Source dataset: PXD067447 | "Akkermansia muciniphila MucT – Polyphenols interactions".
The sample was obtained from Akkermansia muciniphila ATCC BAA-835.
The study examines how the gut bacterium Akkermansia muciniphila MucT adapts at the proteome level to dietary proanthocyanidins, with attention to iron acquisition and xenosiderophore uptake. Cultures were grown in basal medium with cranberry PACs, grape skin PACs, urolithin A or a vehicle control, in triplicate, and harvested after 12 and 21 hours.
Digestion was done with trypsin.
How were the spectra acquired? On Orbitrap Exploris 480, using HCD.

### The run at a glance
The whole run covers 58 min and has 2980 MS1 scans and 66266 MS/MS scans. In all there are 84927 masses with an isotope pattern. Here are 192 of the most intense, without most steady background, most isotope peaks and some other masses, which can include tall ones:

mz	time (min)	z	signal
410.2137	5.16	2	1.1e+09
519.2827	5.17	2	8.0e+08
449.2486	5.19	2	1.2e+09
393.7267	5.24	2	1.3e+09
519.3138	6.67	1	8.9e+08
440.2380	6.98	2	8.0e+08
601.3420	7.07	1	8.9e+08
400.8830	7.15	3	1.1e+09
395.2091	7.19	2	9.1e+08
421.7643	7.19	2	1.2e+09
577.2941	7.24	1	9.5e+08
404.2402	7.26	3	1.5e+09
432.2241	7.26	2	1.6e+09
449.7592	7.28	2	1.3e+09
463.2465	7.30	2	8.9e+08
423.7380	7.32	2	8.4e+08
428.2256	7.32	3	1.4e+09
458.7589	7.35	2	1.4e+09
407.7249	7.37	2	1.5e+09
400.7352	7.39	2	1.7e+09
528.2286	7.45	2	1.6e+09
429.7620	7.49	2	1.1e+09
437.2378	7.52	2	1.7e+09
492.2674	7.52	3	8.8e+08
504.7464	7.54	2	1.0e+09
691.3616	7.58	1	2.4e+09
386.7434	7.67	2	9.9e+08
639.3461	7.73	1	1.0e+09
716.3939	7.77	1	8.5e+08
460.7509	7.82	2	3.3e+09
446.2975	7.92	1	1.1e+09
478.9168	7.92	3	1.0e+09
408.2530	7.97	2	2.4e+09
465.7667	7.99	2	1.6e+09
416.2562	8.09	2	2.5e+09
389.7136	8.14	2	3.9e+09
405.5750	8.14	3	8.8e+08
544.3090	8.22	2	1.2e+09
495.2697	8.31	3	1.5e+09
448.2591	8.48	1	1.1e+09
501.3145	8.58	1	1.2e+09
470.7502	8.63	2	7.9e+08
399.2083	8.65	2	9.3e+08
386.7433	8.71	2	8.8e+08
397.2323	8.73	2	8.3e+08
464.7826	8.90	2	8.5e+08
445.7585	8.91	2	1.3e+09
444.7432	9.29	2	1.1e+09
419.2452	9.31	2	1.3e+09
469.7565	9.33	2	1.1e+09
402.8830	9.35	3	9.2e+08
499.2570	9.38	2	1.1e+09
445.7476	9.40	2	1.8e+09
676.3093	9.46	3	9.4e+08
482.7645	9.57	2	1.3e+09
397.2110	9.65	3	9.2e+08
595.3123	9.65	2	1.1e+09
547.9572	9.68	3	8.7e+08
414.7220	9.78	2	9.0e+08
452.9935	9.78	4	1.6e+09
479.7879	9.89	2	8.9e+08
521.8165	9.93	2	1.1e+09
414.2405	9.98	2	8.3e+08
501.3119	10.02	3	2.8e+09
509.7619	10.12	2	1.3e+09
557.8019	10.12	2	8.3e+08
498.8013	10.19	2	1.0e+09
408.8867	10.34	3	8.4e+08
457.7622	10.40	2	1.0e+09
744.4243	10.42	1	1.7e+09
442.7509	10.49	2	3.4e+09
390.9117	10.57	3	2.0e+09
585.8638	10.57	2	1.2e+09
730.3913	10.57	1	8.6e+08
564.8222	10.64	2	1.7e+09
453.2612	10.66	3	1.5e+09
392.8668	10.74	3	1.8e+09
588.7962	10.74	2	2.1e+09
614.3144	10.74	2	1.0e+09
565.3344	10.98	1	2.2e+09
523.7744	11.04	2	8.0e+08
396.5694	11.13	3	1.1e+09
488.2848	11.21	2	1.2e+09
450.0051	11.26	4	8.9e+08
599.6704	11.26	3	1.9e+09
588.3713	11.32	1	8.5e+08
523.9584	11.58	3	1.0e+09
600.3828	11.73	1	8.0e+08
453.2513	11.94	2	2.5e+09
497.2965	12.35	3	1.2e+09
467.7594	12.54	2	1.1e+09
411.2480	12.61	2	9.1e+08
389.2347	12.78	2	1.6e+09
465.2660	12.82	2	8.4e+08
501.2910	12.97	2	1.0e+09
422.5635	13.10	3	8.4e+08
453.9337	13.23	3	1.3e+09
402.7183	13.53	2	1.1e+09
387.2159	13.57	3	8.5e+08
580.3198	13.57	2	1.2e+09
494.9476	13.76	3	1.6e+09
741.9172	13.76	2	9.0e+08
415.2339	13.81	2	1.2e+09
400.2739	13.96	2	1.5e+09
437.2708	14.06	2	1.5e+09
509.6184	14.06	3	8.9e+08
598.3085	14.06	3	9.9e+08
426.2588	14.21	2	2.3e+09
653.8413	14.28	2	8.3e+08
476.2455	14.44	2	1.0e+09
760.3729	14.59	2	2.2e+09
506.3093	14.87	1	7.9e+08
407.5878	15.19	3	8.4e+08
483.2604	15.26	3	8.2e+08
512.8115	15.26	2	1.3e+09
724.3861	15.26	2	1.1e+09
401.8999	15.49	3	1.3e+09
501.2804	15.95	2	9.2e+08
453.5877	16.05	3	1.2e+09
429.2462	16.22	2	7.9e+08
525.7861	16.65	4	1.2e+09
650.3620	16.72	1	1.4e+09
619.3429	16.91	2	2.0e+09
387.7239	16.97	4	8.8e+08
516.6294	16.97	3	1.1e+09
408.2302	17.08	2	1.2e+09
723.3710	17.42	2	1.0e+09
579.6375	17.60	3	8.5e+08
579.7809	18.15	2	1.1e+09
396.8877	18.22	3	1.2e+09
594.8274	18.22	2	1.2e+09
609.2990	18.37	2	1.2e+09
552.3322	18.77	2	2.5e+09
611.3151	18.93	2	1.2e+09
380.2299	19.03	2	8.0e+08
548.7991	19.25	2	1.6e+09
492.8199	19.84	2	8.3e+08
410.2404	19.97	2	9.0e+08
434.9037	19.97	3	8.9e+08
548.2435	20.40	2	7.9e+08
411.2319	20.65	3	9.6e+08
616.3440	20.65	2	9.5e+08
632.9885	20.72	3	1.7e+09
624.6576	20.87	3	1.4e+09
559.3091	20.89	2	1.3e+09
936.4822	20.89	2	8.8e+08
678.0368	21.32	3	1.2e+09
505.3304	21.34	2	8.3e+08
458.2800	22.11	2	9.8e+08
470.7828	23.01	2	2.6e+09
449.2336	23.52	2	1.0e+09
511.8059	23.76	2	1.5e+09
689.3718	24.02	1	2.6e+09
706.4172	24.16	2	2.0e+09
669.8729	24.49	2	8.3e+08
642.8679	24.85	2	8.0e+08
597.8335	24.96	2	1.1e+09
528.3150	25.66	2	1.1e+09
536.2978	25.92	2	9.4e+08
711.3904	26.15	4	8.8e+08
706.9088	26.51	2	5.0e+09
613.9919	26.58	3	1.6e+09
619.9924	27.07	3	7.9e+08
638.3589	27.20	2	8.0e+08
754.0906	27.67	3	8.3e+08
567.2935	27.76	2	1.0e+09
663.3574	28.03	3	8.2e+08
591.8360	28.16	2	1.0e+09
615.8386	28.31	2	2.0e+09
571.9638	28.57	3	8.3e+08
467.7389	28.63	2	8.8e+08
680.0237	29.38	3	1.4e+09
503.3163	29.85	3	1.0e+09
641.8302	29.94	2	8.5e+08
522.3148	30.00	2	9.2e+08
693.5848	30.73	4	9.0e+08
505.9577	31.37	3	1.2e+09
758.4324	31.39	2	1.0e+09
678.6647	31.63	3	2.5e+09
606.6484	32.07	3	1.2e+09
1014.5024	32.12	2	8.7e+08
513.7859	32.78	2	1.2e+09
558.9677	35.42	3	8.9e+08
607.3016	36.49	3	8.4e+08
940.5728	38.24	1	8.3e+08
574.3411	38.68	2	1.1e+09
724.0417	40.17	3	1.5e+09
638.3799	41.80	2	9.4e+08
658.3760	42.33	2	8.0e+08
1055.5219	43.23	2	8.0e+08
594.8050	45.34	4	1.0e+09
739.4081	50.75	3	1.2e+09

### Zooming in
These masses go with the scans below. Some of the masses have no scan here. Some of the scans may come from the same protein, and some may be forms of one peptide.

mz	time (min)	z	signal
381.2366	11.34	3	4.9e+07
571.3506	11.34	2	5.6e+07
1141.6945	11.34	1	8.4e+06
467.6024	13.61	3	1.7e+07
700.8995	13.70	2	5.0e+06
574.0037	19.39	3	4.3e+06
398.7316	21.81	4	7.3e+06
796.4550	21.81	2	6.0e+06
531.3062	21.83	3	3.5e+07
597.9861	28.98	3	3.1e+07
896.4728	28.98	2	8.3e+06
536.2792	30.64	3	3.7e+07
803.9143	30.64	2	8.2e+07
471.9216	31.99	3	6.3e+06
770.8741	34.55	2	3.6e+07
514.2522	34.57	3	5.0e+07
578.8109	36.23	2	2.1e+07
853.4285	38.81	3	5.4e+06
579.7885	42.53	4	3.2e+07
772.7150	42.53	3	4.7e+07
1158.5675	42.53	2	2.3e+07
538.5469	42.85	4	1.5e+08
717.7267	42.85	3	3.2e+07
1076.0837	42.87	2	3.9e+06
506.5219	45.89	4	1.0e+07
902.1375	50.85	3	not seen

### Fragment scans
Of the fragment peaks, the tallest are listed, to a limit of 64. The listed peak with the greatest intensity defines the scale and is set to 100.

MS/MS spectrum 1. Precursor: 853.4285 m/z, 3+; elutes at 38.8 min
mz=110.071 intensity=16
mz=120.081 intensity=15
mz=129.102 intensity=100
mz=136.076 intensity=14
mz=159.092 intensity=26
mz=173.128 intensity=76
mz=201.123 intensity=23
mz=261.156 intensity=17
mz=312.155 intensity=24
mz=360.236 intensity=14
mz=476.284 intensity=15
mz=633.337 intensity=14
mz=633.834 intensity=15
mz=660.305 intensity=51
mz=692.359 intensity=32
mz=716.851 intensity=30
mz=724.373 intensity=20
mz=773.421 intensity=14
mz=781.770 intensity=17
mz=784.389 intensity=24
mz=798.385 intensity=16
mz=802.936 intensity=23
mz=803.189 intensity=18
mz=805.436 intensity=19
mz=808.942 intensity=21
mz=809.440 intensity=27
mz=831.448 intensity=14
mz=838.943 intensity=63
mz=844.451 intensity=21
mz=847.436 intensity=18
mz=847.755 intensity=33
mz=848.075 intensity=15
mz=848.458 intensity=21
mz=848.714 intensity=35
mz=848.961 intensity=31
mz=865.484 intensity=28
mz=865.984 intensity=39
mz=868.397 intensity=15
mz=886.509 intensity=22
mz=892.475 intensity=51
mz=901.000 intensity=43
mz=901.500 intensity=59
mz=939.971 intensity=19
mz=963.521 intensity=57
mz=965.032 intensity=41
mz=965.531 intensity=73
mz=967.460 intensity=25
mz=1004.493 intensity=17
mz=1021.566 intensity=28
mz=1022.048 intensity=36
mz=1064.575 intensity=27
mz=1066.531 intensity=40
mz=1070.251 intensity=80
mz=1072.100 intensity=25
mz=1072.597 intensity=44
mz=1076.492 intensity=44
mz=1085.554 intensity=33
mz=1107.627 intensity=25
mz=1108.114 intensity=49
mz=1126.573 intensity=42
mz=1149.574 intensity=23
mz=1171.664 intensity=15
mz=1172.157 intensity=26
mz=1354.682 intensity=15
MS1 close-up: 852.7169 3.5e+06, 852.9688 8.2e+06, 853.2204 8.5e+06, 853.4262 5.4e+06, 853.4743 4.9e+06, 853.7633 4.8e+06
Annotated peaks:
261.156 y2 +NK
476.284 y4 +SK
692.359 y6 +SE
805.436 y7 +I
892.475 y8 +S
963.521 y9 +A
1126.573 y10 +Y
1354.682 y12 +DL
1076.492 b10
660.305 b12++ +KD
716.851 b13++ +L
798.385 b14++ +Y
1149.574 b21++
129.102 y1-H2O
847.436 prec-H2O+++
847.755 prec-NH3+++
136.076 imm. Y
Best match: SSSPAMRDMLKDLYASISESKNK
Estimated confidence: probable, 90%
Source protein: Uncharacterized protein (Amuc_0126, B2ULS6)
Apparently also in the isolation window: SLGSSNHANVVKATLQALASLRTSDQVLADRGK/4 at m/z 852.72, with b2 201.123, y3 360.236, b9 868.397, y8 886.509, b10 967.460, b11 1066.531

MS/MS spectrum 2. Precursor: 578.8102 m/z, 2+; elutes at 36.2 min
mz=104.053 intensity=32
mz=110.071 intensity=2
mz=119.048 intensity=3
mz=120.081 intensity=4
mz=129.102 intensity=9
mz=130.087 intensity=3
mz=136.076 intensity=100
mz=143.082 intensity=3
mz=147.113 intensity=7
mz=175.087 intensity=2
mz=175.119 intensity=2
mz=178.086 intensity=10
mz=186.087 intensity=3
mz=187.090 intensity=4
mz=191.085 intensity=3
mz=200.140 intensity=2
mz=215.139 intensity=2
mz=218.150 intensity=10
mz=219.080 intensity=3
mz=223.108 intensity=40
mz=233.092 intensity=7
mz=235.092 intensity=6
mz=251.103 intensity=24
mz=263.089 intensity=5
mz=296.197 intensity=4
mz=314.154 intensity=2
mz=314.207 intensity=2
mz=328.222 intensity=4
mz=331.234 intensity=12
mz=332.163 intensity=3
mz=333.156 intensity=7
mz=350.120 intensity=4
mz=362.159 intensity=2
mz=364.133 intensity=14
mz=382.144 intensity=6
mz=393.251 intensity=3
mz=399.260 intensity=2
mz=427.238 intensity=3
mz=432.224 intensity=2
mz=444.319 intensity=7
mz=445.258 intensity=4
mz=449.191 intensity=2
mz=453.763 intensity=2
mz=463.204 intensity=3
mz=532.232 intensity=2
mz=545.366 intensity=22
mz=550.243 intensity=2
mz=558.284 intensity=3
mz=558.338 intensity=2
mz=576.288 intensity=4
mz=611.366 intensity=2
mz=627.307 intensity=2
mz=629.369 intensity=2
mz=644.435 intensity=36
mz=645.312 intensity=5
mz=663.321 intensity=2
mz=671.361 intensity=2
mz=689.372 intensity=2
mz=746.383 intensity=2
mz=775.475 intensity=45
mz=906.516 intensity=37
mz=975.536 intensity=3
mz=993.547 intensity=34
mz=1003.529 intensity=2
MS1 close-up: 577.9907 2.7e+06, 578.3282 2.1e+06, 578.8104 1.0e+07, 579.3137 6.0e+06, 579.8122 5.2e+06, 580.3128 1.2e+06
Annotated peaks:
147.113 y1 +K
218.150 y2 +A
331.234 y3 +L
444.319 y4 +L
545.366 y5 +T
644.435 y6 +V
775.475 y7 +M
906.516 y8 +M
453.763 y8++
993.547 y9 +S
251.103 b2 +YS
382.144 b3 +M
129.102 y1-H2O
130.087 y1-NH3
200.140 y2-H2O
314.207 y3-NH3
975.536 y9-H2O
233.092 b2-H2O
364.133 b3-H2O
223.108 a2
191.085 SM-CO internal
215.139 TL internal
219.080 SM internal
235.092 MM-CO internal
263.089 MM internal
314.154 MVT-H2O internal
328.222 TLL internal
332.163 MVT internal
350.120 SMM internal
362.159 MMV internal
399.260 TLLA internal
449.191 SMMV internal
463.204 MMVT internal
104.053 imm. M
136.076 imm. Y
Best match: YSMMVTLLAK
Estimated confidence: secure, 99%
Source protein: Uncharacterized protein (Amuc_0126, B2ULS6)

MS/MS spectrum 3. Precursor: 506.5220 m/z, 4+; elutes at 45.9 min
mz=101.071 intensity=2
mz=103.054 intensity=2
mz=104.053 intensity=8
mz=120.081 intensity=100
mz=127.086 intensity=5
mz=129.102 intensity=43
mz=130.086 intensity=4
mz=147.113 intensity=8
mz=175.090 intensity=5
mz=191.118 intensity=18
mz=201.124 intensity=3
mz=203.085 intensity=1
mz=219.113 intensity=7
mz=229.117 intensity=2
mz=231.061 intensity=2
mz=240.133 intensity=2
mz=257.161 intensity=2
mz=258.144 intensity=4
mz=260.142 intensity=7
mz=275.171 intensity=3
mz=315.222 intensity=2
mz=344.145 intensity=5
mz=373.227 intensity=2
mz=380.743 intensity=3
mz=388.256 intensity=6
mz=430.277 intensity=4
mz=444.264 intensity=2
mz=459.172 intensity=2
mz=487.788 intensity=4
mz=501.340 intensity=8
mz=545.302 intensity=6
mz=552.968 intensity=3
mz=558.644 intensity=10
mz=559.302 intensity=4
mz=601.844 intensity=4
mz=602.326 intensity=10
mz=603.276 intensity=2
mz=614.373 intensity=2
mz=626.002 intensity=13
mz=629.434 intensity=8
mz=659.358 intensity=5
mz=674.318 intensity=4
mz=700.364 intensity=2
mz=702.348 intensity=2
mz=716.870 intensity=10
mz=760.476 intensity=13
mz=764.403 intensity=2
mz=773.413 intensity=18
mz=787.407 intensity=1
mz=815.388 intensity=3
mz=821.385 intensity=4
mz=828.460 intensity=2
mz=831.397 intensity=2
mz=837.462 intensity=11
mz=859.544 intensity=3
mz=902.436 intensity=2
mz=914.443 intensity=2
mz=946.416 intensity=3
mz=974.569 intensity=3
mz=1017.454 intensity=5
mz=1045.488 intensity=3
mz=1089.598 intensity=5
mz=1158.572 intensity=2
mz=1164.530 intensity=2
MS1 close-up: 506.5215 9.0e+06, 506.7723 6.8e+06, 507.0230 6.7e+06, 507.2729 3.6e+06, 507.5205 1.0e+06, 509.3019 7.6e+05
Annotated peaks:
147.113 y1 +K
275.171 y2 +Q
388.256 y3 +L
501.340 y4 +I
629.434 y5 +K
315.222 y5++
760.476 y6 +M
380.743 y6++
859.544 y7 +V
430.277 y7++
974.569 y8 +D
487.788 y8++
1089.598 y9 +D
545.302 y9++
601.844 y10++ +L
659.358 y11++ +D
716.870 y12++ +D
773.413 y13++ +L
837.462 y14++ +K
558.644 y14+++
602.326 y15+++ +M
626.002 y16+++ +A
219.113 b2 +FA
821.385 b7
1164.530 b10 +LDD
129.102 y1-H2O
130.086 y1-NH3
257.161 y2-H2O
258.144 y2-NH3
764.403 y13-H2O++
828.460 y14-H2O++
191.118 a2
175.090 AM-CO internal
201.124 LD-CO internal
203.085 AM internal
229.117 LD internal
231.061 DD internal
260.142 MK internal
344.145 LDD internal
373.227 MKL internal
444.264 AMKL internal
459.172 DDLD internal
101.071 imm. Q
104.053 imm. M
120.081 imm. F
Best match: FAMKLDDLDDVMKILQK
Estimated confidence: secure, 99%
Source protein: Uncharacterized protein (Amuc_0126, B2ULS6)

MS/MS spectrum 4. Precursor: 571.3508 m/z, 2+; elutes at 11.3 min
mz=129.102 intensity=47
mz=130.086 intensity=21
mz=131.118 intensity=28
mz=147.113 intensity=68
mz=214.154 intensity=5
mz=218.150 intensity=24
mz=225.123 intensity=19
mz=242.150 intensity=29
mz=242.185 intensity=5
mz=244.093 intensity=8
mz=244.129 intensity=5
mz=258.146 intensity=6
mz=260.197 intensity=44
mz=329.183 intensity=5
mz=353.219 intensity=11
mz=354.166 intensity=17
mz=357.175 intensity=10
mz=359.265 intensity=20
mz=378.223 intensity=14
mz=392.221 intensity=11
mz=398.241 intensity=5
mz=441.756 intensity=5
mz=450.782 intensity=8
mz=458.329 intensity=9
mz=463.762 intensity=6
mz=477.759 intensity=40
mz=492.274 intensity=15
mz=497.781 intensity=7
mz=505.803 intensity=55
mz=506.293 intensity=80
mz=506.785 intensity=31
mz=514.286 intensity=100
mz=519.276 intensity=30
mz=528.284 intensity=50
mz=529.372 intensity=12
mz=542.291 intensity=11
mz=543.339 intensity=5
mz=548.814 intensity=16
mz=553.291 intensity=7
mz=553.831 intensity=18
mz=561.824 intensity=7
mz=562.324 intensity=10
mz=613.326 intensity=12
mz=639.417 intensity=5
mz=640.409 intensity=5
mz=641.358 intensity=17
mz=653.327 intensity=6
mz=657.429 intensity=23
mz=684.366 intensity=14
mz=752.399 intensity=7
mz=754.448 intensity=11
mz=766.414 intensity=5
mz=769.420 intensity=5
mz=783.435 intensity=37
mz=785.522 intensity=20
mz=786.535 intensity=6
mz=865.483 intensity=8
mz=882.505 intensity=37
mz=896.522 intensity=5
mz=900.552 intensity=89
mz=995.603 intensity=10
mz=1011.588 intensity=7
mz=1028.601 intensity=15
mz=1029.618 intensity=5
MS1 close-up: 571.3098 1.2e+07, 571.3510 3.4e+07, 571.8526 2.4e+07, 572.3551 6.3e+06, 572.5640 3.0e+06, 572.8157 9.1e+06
Annotated peaks:
147.113 y1 +K
260.197 y2 +L
359.265 y3 +V
458.329 y4 +V
529.372 y5 +A
657.429 y6 +Q
785.522 y7 +K
900.552 y8 +D
450.782 y8++
1028.601 y9 +Q
242.150 b2 +IQ
357.175 b3 +D
613.326 b5 +KQ
684.366 b6 +A
783.435 b7 +V
392.221 b7++
882.505 b8 +V
441.756 b8++
129.102 y1-H2O
130.086 y1-NH3
242.185 y2-H2O
640.409 y6-NH3
1011.588 y9-NH3
505.803 y9-H2O++
506.293 y9-NH3++
225.123 b2-NH3
766.414 b7-NH3
865.483 b8-NH3
214.154 a2
329.183 a3
244.093 QD internal
244.129 DK internal
398.241 QAVV internal
Best match: IQDKQAVVLK
Estimated confidence: secure, 99%
Source protein: Uncharacterized protein (Amuc_0126, B2ULS6)

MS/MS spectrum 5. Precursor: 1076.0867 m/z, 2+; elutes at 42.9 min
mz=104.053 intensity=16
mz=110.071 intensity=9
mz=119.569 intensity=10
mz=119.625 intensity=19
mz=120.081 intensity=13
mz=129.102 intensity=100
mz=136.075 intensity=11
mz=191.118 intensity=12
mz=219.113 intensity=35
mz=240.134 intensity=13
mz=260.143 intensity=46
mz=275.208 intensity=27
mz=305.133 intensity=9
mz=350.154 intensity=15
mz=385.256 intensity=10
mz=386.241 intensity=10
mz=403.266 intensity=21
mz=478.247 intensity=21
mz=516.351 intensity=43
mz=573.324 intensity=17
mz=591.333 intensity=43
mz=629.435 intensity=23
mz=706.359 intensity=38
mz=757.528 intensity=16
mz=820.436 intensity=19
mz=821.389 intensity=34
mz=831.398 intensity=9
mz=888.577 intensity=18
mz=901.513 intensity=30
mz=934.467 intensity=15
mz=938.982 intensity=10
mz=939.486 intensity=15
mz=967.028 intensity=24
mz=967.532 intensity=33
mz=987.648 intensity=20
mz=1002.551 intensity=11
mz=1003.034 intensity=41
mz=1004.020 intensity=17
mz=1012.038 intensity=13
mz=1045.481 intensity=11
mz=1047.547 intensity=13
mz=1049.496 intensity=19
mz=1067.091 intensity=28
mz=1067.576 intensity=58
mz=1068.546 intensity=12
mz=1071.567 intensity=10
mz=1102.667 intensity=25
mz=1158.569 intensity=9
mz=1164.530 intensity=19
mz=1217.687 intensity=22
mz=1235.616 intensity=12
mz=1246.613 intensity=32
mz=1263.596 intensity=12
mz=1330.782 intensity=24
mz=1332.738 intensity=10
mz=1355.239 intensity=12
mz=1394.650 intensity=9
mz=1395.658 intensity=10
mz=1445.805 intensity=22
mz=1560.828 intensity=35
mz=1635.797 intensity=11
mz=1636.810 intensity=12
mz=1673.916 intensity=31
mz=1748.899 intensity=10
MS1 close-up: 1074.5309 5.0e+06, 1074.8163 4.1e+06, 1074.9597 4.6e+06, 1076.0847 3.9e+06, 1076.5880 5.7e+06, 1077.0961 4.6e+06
Compared with scan 3, the neutral mass is about 128.10 Da heavier. Recurring here: scan 3's b2, b7 and b10. Shifted by that mass: that scan's y1 to 275.208 (y2 here), y2 to 403.266 (y3 here), y3 to 516.351 (y4 here), y4 to 629.435 (y5 here), y5 to 757.528 (y6 here).
Annotated peaks:
275.208 y2 +KK
403.266 y3 +Q
516.351 y4 +L
629.435 y5 +I
757.528 y6 +K
888.577 y7 +M
987.648 y8 +V
1102.667 y9 +D
1217.687 y10 +D
1330.782 y11 +L
1445.805 y12 +D
1560.828 y13 +D
1673.916 y14 +L
901.513 y15++ +K
967.028 y16++ +M
1002.551 y17++ +A
219.113 b2 +FA
350.154 b3 +M
478.247 b4 +K
591.333 b5 +L
706.359 b6 +D
821.389 b7 +D
934.467 b8 +L
1049.496 b9 +D
1164.530 b10 +D
1263.596 b11 +V
1394.650 b12 +M
1635.797 b14 +KI
1748.899 b15 +L
938.982 b16++ +Q
1003.034 b17++ +K
129.102 y1-H2O
385.256 y3-H2O
386.241 y3-NH3
573.324 b5-H2O
191.118 a2
1067.091 prec-H2O++
1067.576 prec-NH3++
260.143 MK internal
104.053 imm. M
120.081 imm. F
939.486 b16++ M+1
967.532 y16++ M+1
1395.658 b12 M+1
1636.810 b14 M+1
Best match: FAMKLDDLDDVMKILQKK
Estimated confidence: secure, 99%
Source protein: Uncharacterized protein (Amuc_0126, B2ULS6)

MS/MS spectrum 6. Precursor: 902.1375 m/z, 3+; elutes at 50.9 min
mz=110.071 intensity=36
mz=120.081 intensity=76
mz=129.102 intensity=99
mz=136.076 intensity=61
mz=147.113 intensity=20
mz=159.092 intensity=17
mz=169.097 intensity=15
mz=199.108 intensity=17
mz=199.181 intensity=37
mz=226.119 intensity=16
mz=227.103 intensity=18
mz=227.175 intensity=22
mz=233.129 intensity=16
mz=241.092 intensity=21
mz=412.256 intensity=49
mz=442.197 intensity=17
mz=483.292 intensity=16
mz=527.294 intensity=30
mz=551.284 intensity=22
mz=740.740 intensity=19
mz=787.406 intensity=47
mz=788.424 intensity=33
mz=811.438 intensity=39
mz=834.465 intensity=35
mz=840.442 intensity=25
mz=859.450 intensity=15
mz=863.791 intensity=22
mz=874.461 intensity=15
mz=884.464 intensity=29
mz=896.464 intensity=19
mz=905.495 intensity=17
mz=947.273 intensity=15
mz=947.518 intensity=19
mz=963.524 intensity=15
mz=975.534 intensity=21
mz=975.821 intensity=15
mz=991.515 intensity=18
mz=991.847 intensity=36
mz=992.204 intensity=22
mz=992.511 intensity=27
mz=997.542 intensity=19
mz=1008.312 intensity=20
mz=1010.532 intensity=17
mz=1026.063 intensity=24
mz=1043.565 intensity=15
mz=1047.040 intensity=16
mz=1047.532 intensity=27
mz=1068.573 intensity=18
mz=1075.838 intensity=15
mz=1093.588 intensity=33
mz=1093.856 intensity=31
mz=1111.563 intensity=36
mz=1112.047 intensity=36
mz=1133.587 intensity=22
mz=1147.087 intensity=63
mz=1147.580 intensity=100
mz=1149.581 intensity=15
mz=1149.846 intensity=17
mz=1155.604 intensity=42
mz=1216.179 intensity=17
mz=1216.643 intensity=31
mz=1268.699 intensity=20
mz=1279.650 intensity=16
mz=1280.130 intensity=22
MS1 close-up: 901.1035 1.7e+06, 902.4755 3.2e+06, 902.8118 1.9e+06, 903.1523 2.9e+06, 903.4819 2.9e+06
Annotated peaks:
147.113 y1 +K
412.256 y4 +PPA
483.292 y5 +A
840.442 y8 +IDE
863.791 y24+++
1047.040 b19++
1111.563 b20++ +E
1147.087 b21++ +A
1279.650 b24++ +PPA
129.102 y1-H2O
896.464 prec-NH3+++
120.081 imm. F
136.076 imm. Y
1147.580 b21++ M+1
Best match: DASPDLISSAFRTARYLIDEAPPAK
Estimated confidence: probable, 90%
Source protein: Uncharacterized protein (Amuc_0126, B2ULS6)

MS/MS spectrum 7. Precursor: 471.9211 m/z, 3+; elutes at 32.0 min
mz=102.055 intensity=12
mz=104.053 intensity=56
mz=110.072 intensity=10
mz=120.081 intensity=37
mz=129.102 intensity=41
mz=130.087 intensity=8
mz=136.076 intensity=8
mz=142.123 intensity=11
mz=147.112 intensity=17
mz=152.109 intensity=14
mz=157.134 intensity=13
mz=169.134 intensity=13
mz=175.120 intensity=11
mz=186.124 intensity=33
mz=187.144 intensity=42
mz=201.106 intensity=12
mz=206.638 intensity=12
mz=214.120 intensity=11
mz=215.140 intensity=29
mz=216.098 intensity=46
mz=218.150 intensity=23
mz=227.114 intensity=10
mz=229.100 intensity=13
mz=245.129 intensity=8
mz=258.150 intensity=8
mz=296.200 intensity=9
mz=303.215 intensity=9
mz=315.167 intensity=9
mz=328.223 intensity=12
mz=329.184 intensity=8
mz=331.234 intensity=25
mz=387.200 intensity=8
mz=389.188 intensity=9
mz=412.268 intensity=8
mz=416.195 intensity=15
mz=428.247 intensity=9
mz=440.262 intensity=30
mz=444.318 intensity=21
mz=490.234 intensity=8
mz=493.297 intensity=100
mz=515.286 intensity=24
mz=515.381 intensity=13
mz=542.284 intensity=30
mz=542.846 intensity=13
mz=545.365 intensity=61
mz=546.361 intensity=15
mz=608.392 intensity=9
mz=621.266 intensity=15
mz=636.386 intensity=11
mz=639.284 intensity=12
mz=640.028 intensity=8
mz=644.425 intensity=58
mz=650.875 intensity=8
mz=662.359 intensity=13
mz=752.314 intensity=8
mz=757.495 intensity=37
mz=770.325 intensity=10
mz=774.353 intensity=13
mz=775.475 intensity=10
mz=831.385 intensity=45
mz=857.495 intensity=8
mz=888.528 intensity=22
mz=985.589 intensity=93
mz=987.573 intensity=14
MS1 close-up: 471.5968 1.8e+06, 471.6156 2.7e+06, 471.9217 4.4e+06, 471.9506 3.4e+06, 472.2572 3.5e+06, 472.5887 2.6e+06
Relative to scan 2, this peptide measures about 257.14 Da heavier. Recurring here: that scan's y1, y2, y3, y4, y5, y6 and y7. Shifted by that mass: that scan's b3 to 639.284 (b5 here).
Annotated peaks:
147.112 y1 +K
218.150 y2 +A
331.234 y3 +L
444.318 y4 +L
545.365 y5 +T
644.425 y6 +V
775.475 y7 +M
258.150 b2 +EK
639.284 b5 +YSM
770.325 b6 +M
129.102 y1-H2O
130.087 y1-NH3
490.234 b4-H2O
621.266 b5-H2O
752.314 b6-H2O
102.055 a1
328.223 TLL internal
104.053 imm. M
136.076 imm. Y
Best match: EKYSMMVTLLAK
Estimated confidence: secure, 99%
Source protein: Uncharacterized protein (Amuc_0126, B2ULS6)

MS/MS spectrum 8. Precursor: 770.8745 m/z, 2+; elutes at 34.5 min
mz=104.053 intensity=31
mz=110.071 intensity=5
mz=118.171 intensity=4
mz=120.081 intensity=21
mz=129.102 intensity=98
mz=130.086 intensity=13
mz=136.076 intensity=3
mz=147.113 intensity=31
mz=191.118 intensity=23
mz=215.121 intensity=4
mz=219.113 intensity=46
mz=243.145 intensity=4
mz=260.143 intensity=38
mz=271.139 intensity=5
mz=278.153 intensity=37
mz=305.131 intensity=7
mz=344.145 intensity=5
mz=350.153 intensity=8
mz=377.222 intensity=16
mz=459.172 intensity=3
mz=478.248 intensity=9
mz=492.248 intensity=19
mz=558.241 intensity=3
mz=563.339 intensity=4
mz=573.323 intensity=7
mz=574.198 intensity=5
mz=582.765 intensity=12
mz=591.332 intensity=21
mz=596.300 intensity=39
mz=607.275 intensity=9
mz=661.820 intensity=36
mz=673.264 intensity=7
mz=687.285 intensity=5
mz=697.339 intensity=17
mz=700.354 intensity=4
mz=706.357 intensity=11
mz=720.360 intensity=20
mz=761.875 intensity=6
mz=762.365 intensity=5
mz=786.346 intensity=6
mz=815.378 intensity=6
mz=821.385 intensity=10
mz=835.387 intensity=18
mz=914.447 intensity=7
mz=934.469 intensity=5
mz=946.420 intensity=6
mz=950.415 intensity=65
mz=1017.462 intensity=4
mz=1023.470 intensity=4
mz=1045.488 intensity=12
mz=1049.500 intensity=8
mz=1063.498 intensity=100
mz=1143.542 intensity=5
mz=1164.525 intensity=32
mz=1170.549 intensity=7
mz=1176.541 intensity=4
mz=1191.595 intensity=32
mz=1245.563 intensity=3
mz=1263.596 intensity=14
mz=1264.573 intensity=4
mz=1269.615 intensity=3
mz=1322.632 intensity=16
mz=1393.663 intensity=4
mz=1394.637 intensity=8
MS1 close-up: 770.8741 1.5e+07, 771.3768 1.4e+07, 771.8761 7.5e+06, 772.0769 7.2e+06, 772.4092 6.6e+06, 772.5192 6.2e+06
Relative to scan 3, the neutral mass is about 482.32 Da lighter. Shared peaks include that scan's b2, b7, b10 and y1. Shifted by that mass, divided by the ion's charge: that scan's y6 to 278.153 (y2 here), y7 to 377.222 (y3 here), y8 to 492.248 (y4 here), y9 to 607.275 (y5 here), y14++ to 596.300 (y10++ here).
Annotated peaks:
147.113 y1 +K
278.153 y2 +M
377.222 y3 +V
492.248 y4 +D
607.275 y5 +D
720.360 y6 +L
835.387 y7 +D
950.415 y8 +D
1063.498 y9 +L
1191.595 y10 +K
596.300 y10++
1322.632 y11 +M
661.820 y11++
1393.663 y12 +A
697.339 y12++
219.113 b2 +FA
350.153 b3 +M
478.248 b4 +K
591.332 b5 +L
706.357 b6 +D
821.385 b7 +D
934.469 b8 +L
1049.500 b9 +D
1164.525 b10 +D
582.765 b10++
1263.596 b11 +V
1394.637 b12 +M
129.102 y1-H2O
130.086 y1-NH3
260.143 y2-H2O
1045.488 y9-H2O
573.323 b5-H2O
191.118 a2
563.339 a5
762.365 prec-NH3++
344.145 LDD internal
459.172 DDLD internal
104.053 imm. M
120.081 imm. F
Best match: FAMKLDDLDDVMK
Estimated confidence: secure, 99%
Source protein: Uncharacterized protein (Amuc_0126, B2ULS6)

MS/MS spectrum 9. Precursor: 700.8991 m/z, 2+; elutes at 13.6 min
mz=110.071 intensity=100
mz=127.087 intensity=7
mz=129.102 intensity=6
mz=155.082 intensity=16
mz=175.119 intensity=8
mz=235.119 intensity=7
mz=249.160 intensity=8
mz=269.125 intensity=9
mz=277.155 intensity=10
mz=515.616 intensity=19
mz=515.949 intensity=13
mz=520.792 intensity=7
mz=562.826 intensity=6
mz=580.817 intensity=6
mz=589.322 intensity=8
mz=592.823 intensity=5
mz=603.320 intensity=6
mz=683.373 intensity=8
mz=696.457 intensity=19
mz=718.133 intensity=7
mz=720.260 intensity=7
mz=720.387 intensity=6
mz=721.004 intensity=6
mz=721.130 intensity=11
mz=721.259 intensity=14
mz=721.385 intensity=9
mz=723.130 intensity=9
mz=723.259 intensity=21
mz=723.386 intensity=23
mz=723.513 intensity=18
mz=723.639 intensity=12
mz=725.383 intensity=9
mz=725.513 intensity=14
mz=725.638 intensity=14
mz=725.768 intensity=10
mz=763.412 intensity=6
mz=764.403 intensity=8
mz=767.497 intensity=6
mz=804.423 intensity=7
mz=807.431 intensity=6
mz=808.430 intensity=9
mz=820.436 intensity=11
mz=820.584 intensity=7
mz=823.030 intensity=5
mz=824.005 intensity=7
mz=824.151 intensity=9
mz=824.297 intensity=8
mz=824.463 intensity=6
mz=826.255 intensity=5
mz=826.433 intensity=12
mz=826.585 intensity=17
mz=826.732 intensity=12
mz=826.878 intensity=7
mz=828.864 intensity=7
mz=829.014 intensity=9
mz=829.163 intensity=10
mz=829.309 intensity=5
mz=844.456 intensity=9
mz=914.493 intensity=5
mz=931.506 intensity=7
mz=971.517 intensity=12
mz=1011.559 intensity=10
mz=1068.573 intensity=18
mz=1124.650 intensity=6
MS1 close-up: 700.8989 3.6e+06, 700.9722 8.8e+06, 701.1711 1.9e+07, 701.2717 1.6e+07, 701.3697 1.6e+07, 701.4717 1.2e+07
Annotated peaks:
696.457 y6
767.497 y7 +A
1011.559 y9 +DE
1124.650 y10 +I
562.826 y10++
277.155 b2 +YL
129.102 y1-H2O
249.160 a2
Best match: YLIDEAPPAKRK
Estimated confidence: probable, 90%
Source protein: Uncharacterized protein (Amuc_0126, B2ULS6)

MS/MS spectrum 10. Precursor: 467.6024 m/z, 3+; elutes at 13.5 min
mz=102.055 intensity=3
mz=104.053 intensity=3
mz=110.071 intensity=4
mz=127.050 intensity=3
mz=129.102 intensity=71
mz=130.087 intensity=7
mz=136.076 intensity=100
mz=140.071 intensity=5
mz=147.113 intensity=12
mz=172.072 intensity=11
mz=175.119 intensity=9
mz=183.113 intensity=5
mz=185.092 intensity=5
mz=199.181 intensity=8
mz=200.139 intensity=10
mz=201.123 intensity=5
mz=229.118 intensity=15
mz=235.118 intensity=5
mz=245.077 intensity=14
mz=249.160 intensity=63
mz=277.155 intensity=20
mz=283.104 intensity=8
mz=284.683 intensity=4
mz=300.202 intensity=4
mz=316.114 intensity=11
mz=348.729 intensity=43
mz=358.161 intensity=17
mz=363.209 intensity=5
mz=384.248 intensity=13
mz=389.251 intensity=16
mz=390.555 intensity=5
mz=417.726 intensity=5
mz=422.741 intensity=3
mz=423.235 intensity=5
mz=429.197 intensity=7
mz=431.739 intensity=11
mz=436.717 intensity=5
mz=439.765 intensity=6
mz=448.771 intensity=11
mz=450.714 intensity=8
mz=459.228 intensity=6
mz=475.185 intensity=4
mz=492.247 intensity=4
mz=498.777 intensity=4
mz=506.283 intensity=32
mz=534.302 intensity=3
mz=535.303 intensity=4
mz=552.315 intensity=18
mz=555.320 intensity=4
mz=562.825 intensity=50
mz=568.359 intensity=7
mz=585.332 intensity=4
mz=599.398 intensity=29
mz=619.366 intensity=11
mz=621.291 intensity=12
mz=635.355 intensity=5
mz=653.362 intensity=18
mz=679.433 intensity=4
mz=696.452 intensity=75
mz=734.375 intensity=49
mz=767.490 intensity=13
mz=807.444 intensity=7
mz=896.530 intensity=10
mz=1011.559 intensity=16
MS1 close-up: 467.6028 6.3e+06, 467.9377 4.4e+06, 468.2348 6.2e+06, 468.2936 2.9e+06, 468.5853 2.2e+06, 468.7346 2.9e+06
The same neutral mass as scan 9, at another charge and at about the same time. The peaks in common include scan 9's b2, y6, y7, y9 and y10++.
Annotated peaks:
147.113 y1 +K
599.398 y5
300.202 y5++
696.452 y6 +P
348.729 y6++
767.490 y7 +A
384.248 y7++
896.530 y8 +E
448.771 y8++
1011.559 y9 +D
506.283 y9++
562.825 y10++ +I
619.366 y11++ +L
277.155 b2 +YL
129.102 y1-H2O
130.087 y1-NH3
439.765 y8-H2O++
249.160 a2
200.139 AK internal
201.123 ID-CO internal
229.118 ID internal
245.077 DE internal
316.114 DEA internal
358.161 IDE internal
429.197 IDEA internal
102.055 imm. E
136.076 imm. Y
Best match: YLIDEAPPAKRK
Estimated confidence: secure, 99%
Source protein: Uncharacterized protein (Amuc_0126, B2ULS6)

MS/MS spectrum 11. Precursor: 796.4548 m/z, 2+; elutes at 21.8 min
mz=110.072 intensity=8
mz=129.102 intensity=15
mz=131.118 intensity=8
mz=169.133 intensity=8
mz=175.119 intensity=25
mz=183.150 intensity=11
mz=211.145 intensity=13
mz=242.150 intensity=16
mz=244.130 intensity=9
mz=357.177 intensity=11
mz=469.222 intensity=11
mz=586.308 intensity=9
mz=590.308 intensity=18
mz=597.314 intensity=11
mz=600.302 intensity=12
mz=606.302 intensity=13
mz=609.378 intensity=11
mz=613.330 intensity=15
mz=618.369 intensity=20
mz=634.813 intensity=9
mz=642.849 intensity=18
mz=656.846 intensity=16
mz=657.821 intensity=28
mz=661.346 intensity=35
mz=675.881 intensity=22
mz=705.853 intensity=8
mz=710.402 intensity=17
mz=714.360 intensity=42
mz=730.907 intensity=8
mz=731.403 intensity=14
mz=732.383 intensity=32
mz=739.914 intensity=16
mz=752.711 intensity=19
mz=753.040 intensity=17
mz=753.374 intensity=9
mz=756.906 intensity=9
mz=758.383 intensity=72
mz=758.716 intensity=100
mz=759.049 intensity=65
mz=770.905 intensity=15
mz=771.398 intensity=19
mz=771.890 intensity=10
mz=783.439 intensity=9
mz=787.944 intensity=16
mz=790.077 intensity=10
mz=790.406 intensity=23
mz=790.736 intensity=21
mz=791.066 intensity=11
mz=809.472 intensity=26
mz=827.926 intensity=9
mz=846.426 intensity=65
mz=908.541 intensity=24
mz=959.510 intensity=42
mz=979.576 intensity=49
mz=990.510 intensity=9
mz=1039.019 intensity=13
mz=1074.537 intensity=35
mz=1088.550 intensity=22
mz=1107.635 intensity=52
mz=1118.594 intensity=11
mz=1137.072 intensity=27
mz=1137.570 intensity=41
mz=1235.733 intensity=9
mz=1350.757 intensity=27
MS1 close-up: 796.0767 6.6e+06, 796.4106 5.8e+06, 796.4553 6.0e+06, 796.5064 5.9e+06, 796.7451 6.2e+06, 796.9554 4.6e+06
Against scan 4, the neutral mass is about 450.21 Da heavier. The peaks in common include that scan's b2, b3, b5 and b7. Moved by the same mass: scan 4's y1 to 597.314 (y4 here), y2 to 710.402 (y5 here), y3 to 809.472 (y6 here), y4 to 908.541 (y7 here), y5 to 979.576 (y8 here).
Annotated peaks:
175.119 y1 +R
469.222 y3 +YM
597.314 y4 +K
710.402 y5 +L
809.472 y6 +V
908.541 y7 +V
979.576 y8 +A
1107.635 y9 +Q
1235.733 y10 +K
618.369 y10++
1350.757 y11 +D
675.881 y11++
739.914 y12++ +Q
242.150 b2 +IQ
357.177 b3 +D
613.330 b5 +KQ
783.439 b7 +AV
730.907 y12-H2O++
731.403 y12-NH3++
787.944 prec-NH3++
Best match: IQDKQAVVLKYMR
Estimated confidence: secure, 99%
Source protein: Uncharacterized protein (Amuc_0126, B2ULS6)

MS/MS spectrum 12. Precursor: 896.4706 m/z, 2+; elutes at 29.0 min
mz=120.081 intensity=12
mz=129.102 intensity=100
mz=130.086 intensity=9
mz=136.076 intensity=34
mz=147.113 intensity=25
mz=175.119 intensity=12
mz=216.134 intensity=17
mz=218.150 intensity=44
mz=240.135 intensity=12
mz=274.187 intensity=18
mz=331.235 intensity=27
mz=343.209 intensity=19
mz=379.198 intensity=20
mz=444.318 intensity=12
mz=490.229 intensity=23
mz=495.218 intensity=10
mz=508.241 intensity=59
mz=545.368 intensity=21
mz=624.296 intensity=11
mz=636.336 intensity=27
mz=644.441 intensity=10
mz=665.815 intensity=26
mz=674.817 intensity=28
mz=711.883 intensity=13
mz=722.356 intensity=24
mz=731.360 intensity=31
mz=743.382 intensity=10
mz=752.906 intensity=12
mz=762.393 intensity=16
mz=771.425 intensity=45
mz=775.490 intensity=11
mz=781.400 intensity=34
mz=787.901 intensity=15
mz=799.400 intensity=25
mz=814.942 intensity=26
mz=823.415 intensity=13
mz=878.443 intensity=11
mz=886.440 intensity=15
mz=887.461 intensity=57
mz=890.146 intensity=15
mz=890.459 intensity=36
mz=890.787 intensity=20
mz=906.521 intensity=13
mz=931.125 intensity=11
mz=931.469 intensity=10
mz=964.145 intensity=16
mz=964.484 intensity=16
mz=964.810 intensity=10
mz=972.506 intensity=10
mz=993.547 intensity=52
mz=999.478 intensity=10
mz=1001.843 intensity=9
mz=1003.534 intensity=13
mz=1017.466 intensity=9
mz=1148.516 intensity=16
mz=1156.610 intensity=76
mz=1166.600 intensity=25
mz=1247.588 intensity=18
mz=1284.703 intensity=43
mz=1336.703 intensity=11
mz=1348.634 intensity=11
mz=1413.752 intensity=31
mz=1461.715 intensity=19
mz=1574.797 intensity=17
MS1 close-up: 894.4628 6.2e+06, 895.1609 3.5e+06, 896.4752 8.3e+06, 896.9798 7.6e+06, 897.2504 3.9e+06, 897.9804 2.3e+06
Against scan 7, this peptide measures about 378.19 Da heavier. Recurring here: that scan's y1, y2, y3, y4, y5 and y6. Shifted by that mass: scan 7's b2 to 636.336 (b5 here), b5 to 1017.466 (b8 here), b6 to 1148.516 (b9 here).
Annotated peaks:
147.113 y1 +K
218.150 y2 +A
331.235 y3 +L
444.318 y4 +L
545.368 y5 +T
644.441 y6 +V
906.521 y8 +MM
993.547 y9 +S
1156.610 y10 +Y
1284.703 y11 +K
1413.752 y12 +E
771.425 y13++ +K
814.942 y14++ +S
379.198 b3 +YSK
508.241 b4 +E
636.336 b5 +K
799.400 b6 +Y
886.440 b7 +S
1017.466 b8 +M
1148.516 b9 +M
1247.588 b10 +V
624.296 b10++
1348.634 b11 +T
674.817 b11++
1461.715 b12 +L
731.360 b12++
1574.797 b13 +L
787.901 b13++
823.415 b14++ +A
129.102 y1-H2O
130.086 y1-NH3
490.229 b4-H2O
665.815 b11-H2O++
722.356 b12-H2O++
887.461 prec-H2O++
216.134 SK internal
136.076 imm. Y
Best match: YSKEKYSMMVTLLAK
Estimated confidence: secure, 99%
Source protein: Uncharacterized protein (Amuc_0126, B2ULS6)

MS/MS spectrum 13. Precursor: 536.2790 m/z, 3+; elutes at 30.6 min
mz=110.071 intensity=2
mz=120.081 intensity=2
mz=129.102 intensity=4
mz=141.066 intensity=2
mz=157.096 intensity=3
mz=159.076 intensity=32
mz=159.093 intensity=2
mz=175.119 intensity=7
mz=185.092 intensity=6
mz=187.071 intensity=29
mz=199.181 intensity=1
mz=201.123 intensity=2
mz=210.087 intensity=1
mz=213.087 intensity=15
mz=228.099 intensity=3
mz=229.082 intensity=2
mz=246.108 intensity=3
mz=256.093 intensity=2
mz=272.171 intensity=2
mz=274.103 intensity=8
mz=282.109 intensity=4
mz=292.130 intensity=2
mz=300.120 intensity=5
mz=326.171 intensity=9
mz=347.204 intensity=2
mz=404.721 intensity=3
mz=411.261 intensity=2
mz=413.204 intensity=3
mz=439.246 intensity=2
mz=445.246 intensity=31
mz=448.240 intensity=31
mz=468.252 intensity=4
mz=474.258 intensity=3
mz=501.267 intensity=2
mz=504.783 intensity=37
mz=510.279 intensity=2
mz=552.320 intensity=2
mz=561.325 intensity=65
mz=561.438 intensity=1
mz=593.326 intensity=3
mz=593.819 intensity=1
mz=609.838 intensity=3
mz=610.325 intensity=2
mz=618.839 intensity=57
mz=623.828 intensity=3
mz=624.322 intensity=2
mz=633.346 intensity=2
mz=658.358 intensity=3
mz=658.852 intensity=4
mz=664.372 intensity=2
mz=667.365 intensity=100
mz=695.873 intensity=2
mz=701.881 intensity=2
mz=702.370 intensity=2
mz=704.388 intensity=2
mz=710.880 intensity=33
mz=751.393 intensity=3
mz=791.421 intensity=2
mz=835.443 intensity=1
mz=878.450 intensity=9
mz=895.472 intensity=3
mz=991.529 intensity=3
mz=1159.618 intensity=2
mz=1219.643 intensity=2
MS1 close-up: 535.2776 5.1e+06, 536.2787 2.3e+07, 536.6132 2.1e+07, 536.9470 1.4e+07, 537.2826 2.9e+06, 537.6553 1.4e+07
Annotated peaks:
175.119 y1 +R
347.204 y3 +TA
404.721 y7++
895.472 y8 +S
448.240 y8++
504.783 y9++ +I
561.325 y10++ +L
618.839 y11++ +D
667.365 y12++ +P
445.246 y12+++
710.880 y13++ +S
474.258 y13+++
187.071 b2 +DA
274.103 b3 +S
633.346 y5-NH3
704.388 y6-NH3
791.421 y7-NH3
878.450 y8-NH3
991.529 y9-NH3
552.320 y10-H2O++
1219.643 y11-NH3
609.838 y11-H2O++
610.325 y11-NH3++
658.358 y12-H2O++
658.852 y12-NH3++
701.881 y13-H2O++
702.370 y13-NH3++
256.093 b3-H2O
159.076 a2
246.108 a3
157.096 SP-CO internal
185.092 SP internal
201.123 IS internal
213.087 PD internal
282.109 SPD-H2O internal
300.120 SPD internal
326.171 PDL internal
413.204 SPDL internal
120.081 imm. F
Best match: DASPDLISSAFRTAR
Estimated confidence: secure, 99%
Source protein: Uncharacterized protein (Amuc_0126, B2ULS6)

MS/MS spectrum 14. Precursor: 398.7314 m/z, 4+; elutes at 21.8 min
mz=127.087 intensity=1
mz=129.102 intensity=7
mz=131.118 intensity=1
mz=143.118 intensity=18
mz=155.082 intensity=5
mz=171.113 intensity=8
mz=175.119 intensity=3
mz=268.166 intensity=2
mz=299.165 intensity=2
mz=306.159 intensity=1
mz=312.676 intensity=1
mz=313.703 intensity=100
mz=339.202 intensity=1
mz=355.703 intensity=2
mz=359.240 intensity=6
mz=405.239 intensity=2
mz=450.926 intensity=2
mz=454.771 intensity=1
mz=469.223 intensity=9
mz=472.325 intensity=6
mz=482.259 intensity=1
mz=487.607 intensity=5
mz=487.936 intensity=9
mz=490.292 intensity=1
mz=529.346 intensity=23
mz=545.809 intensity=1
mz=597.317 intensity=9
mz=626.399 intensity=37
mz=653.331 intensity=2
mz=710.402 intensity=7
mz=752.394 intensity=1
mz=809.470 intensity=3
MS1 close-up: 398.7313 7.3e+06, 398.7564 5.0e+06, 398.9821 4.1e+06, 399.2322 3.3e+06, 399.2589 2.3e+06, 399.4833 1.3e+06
The same neutral mass as scan 11, in a different charge state and at about the same time. The peaks in common include scan 11's y1, y3, y4, y5 and y6.
Annotated peaks:
175.119 y1 +R
306.159 y2 +M
469.223 y3 +Y
597.317 y4 +K
299.165 y4++
710.402 y5 +L
355.703 y5++
809.470 y6 +V
405.239 y6++
454.771 y7++ +V
490.292 y8++ +A
450.926 y11+++ +DKQ
545.809 y9-NH3++
Best match: IQDKQAVVLKYMR
Estimated confidence: secure, 99%
Source protein: Uncharacterized protein (Amuc_0126, B2ULS6)

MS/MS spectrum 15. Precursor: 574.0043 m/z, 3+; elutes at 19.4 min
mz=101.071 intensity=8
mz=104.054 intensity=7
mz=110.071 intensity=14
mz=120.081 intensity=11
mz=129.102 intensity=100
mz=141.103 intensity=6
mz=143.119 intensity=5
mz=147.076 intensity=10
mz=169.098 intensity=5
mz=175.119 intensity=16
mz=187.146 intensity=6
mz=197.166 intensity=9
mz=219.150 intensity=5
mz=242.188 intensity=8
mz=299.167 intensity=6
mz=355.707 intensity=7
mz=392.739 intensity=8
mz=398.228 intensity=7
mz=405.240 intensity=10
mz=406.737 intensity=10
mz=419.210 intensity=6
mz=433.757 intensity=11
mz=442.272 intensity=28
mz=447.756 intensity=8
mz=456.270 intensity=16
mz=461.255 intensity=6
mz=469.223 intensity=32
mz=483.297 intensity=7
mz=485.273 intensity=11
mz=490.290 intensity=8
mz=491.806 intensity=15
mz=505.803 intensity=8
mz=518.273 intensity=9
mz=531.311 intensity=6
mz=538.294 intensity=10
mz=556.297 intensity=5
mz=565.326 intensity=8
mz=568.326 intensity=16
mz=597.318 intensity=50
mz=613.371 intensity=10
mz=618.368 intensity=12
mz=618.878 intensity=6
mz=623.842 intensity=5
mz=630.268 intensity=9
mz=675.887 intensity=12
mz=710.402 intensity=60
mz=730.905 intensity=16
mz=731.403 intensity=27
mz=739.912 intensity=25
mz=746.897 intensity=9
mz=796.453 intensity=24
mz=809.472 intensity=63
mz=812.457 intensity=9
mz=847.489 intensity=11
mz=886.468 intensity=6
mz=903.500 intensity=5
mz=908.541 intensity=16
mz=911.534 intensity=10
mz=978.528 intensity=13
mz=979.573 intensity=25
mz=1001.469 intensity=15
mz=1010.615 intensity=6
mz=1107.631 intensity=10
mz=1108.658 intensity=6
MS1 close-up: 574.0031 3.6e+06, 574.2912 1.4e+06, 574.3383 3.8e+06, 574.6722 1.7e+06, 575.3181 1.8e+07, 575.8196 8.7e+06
Relative to scan 14, the neutral mass is about 128.09 Da heavier. Shared peaks include scan 14's y3, y4, y4++, y5, y5++, y6, y6++ and y8++.
Annotated peaks:
175.119 y1 +R
469.223 y3 +YM
597.318 y4 +K
299.167 y4++
710.402 y5 +L
355.707 y5++
809.472 y6 +V
405.240 y6++
908.541 y7 +V
979.573 y8 +A
490.290 y8++
1107.631 y9 +Q
618.368 y10++ +K
675.887 y11++ +D
739.912 y12++ +Q
796.453 y13++ +I
242.188 b2 +KI
485.273 b4 +QD
613.371 b5 +K
812.457 b7 +QA
406.737 b7++
911.534 b8 +V
456.270 b8++
1010.615 b9 +V
505.803 b9++
730.905 y12-H2O++
731.403 y12-NH3++
398.228 b7-NH3++
447.756 b8-NH3++
568.326 prec-NH3+++
101.071 imm. Q
104.054 imm. M
Best match: KIQDKQAVVLKYMR
Estimated confidence: secure, 99%
Source protein: Uncharacterized protein (Amuc_0126, B2ULS6)

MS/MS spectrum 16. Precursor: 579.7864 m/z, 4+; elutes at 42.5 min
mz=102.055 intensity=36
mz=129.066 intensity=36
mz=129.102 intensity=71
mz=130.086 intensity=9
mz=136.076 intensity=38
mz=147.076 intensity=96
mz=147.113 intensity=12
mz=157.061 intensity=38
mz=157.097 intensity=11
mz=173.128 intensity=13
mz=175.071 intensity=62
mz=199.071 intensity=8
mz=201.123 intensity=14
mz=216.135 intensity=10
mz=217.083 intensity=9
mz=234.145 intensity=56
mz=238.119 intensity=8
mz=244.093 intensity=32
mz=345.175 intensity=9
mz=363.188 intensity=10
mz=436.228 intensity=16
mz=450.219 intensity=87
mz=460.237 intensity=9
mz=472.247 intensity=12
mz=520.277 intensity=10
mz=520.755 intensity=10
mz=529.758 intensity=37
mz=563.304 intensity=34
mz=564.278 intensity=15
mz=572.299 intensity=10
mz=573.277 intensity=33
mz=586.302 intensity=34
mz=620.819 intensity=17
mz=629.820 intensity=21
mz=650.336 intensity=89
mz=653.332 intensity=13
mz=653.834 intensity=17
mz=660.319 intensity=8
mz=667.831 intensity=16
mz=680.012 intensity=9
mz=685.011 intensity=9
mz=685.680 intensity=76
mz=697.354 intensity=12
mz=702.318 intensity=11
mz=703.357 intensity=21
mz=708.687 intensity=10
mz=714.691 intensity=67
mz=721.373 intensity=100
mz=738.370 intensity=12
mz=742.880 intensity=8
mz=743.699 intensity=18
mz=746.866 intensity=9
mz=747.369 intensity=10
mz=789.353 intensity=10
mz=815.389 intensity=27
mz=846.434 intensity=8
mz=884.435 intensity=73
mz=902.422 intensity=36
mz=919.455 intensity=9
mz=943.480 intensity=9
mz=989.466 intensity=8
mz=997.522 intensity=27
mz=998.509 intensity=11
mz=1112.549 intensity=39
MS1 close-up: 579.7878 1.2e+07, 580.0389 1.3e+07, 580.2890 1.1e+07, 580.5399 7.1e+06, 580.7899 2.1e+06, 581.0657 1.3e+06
Compared with scan 1, the neutral mass is about 242.15 Da lighter. Shifted by that mass: scan 1's y6 to 450.219 (y4 here), y8 to 650.336 (y6 here), y9 to 721.373 (y7 here), y10 to 884.435 (y8 here), y12 to 1112.549 (y10 here).
Annotated peaks:
147.113 y1 +K
234.145 y2 +S
363.188 y3 +E
450.219 y4 +S
563.304 y5 +I
650.336 y6 +S
721.373 y7 +A
884.435 y8 +Y
997.522 y9 +L
1112.549 y10 +D
620.819 y11++ +K
742.880 y13++ +ML
653.332 y17+++
685.680 y18+++ +P
714.691 y19+++ +S
743.699 y20+++ +S
175.071 b2 +SS
129.102 y1-H2O
130.086 y1-NH3
216.135 y2-H2O
345.175 y3-H2O
703.357 y7-H2O
157.061 b2-H2O
244.093 b3-H2O
147.076 a2
173.128 SI-CO internal
199.071 SE-H2O internal
201.123 SI internal
217.083 SE internal
520.277 KDLY internal
102.055 imm. E
136.076 imm. Y
Best match: SSSPAMRDMLKDLYASISESK
Estimated confidence: secure, 99%
Source protein: Uncharacterized protein (Amuc_0126, B2ULS6)

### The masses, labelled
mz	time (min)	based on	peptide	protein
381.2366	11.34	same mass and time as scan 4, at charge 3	IQDKQAVVLK	Uncharacterized protein (B2ULS6)
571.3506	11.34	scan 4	IQDKQAVVLK	Uncharacterized protein (B2ULS6)
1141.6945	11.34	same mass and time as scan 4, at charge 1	IQDKQAVVLK	Uncharacterized protein (B2ULS6)
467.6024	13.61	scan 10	YLIDEAPPAKRK	Uncharacterized protein (B2ULS6)
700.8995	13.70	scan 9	YLIDEAPPAKRK	Uncharacterized protein (B2ULS6)
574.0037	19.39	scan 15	KIQDKQAVVLKYMR	Uncharacterized protein (B2ULS6)
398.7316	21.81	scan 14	IQDKQAVVLKYMR	Uncharacterized protein (B2ULS6)
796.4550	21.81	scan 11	IQDKQAVVLKYMR	Uncharacterized protein (B2ULS6)
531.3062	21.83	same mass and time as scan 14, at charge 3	IQDKQAVVLKYMR	Uncharacterized protein (B2ULS6)
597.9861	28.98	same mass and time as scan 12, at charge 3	YSKEKYSMMVTLLAK	Uncharacterized protein (B2ULS6)
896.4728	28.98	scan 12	YSKEKYSMMVTLLAK	Uncharacterized protein (B2ULS6)
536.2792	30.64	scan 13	DASPDLISSAFRTAR	Uncharacterized protein (B2ULS6)
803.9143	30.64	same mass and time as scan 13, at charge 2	DASPDLISSAFRTAR	Uncharacterized protein (B2ULS6)
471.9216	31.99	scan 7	EKYSMMVTLLAK	Uncharacterized protein (B2ULS6)
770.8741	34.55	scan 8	FAMKLDDLDDVMK	Uncharacterized protein (B2ULS6)
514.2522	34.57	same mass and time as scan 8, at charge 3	FAMKLDDLDDVMK	Uncharacterized protein (B2ULS6)
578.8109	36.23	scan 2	YSMMVTLLAK	Uncharacterized protein (B2ULS6)
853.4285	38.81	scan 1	SSSPAMRDMLKDLYASISESKNK	Uncharacterized protein (B2ULS6)
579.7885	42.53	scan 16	SSSPAMRDMLKDLYASISESK	Uncharacterized protein (B2ULS6)
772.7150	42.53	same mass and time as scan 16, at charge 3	SSSPAMRDMLKDLYASISESK	Uncharacterized protein (B2ULS6)
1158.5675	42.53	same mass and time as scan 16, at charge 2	SSSPAMRDMLKDLYASISESK	Uncharacterized protein (B2ULS6)
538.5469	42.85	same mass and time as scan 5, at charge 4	FAMKLDDLDDVMKILQKK	Uncharacterized protein (B2ULS6)
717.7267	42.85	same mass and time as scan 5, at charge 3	FAMKLDDLDDVMKILQKK	Uncharacterized protein (B2ULS6)
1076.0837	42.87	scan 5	FAMKLDDLDDVMKILQKK	Uncharacterized protein (B2ULS6)
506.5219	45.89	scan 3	FAMKLDDLDDVMKILQK	Uncharacterized protein (B2ULS6)
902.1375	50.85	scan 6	DASPDLISSAFRTARYLIDEAPPAK	Uncharacterized protein (B2ULS6)

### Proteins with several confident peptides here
- Scans 1, 2, 3, 4, 5, 6, 7, 8, 9, 10, 11, 12, 13, 14, 15 and 16: 14 peptides of Uncharacterized protein (Amuc_0126, B2ULS6). These scans cover residues 430-526 of its 769 residues.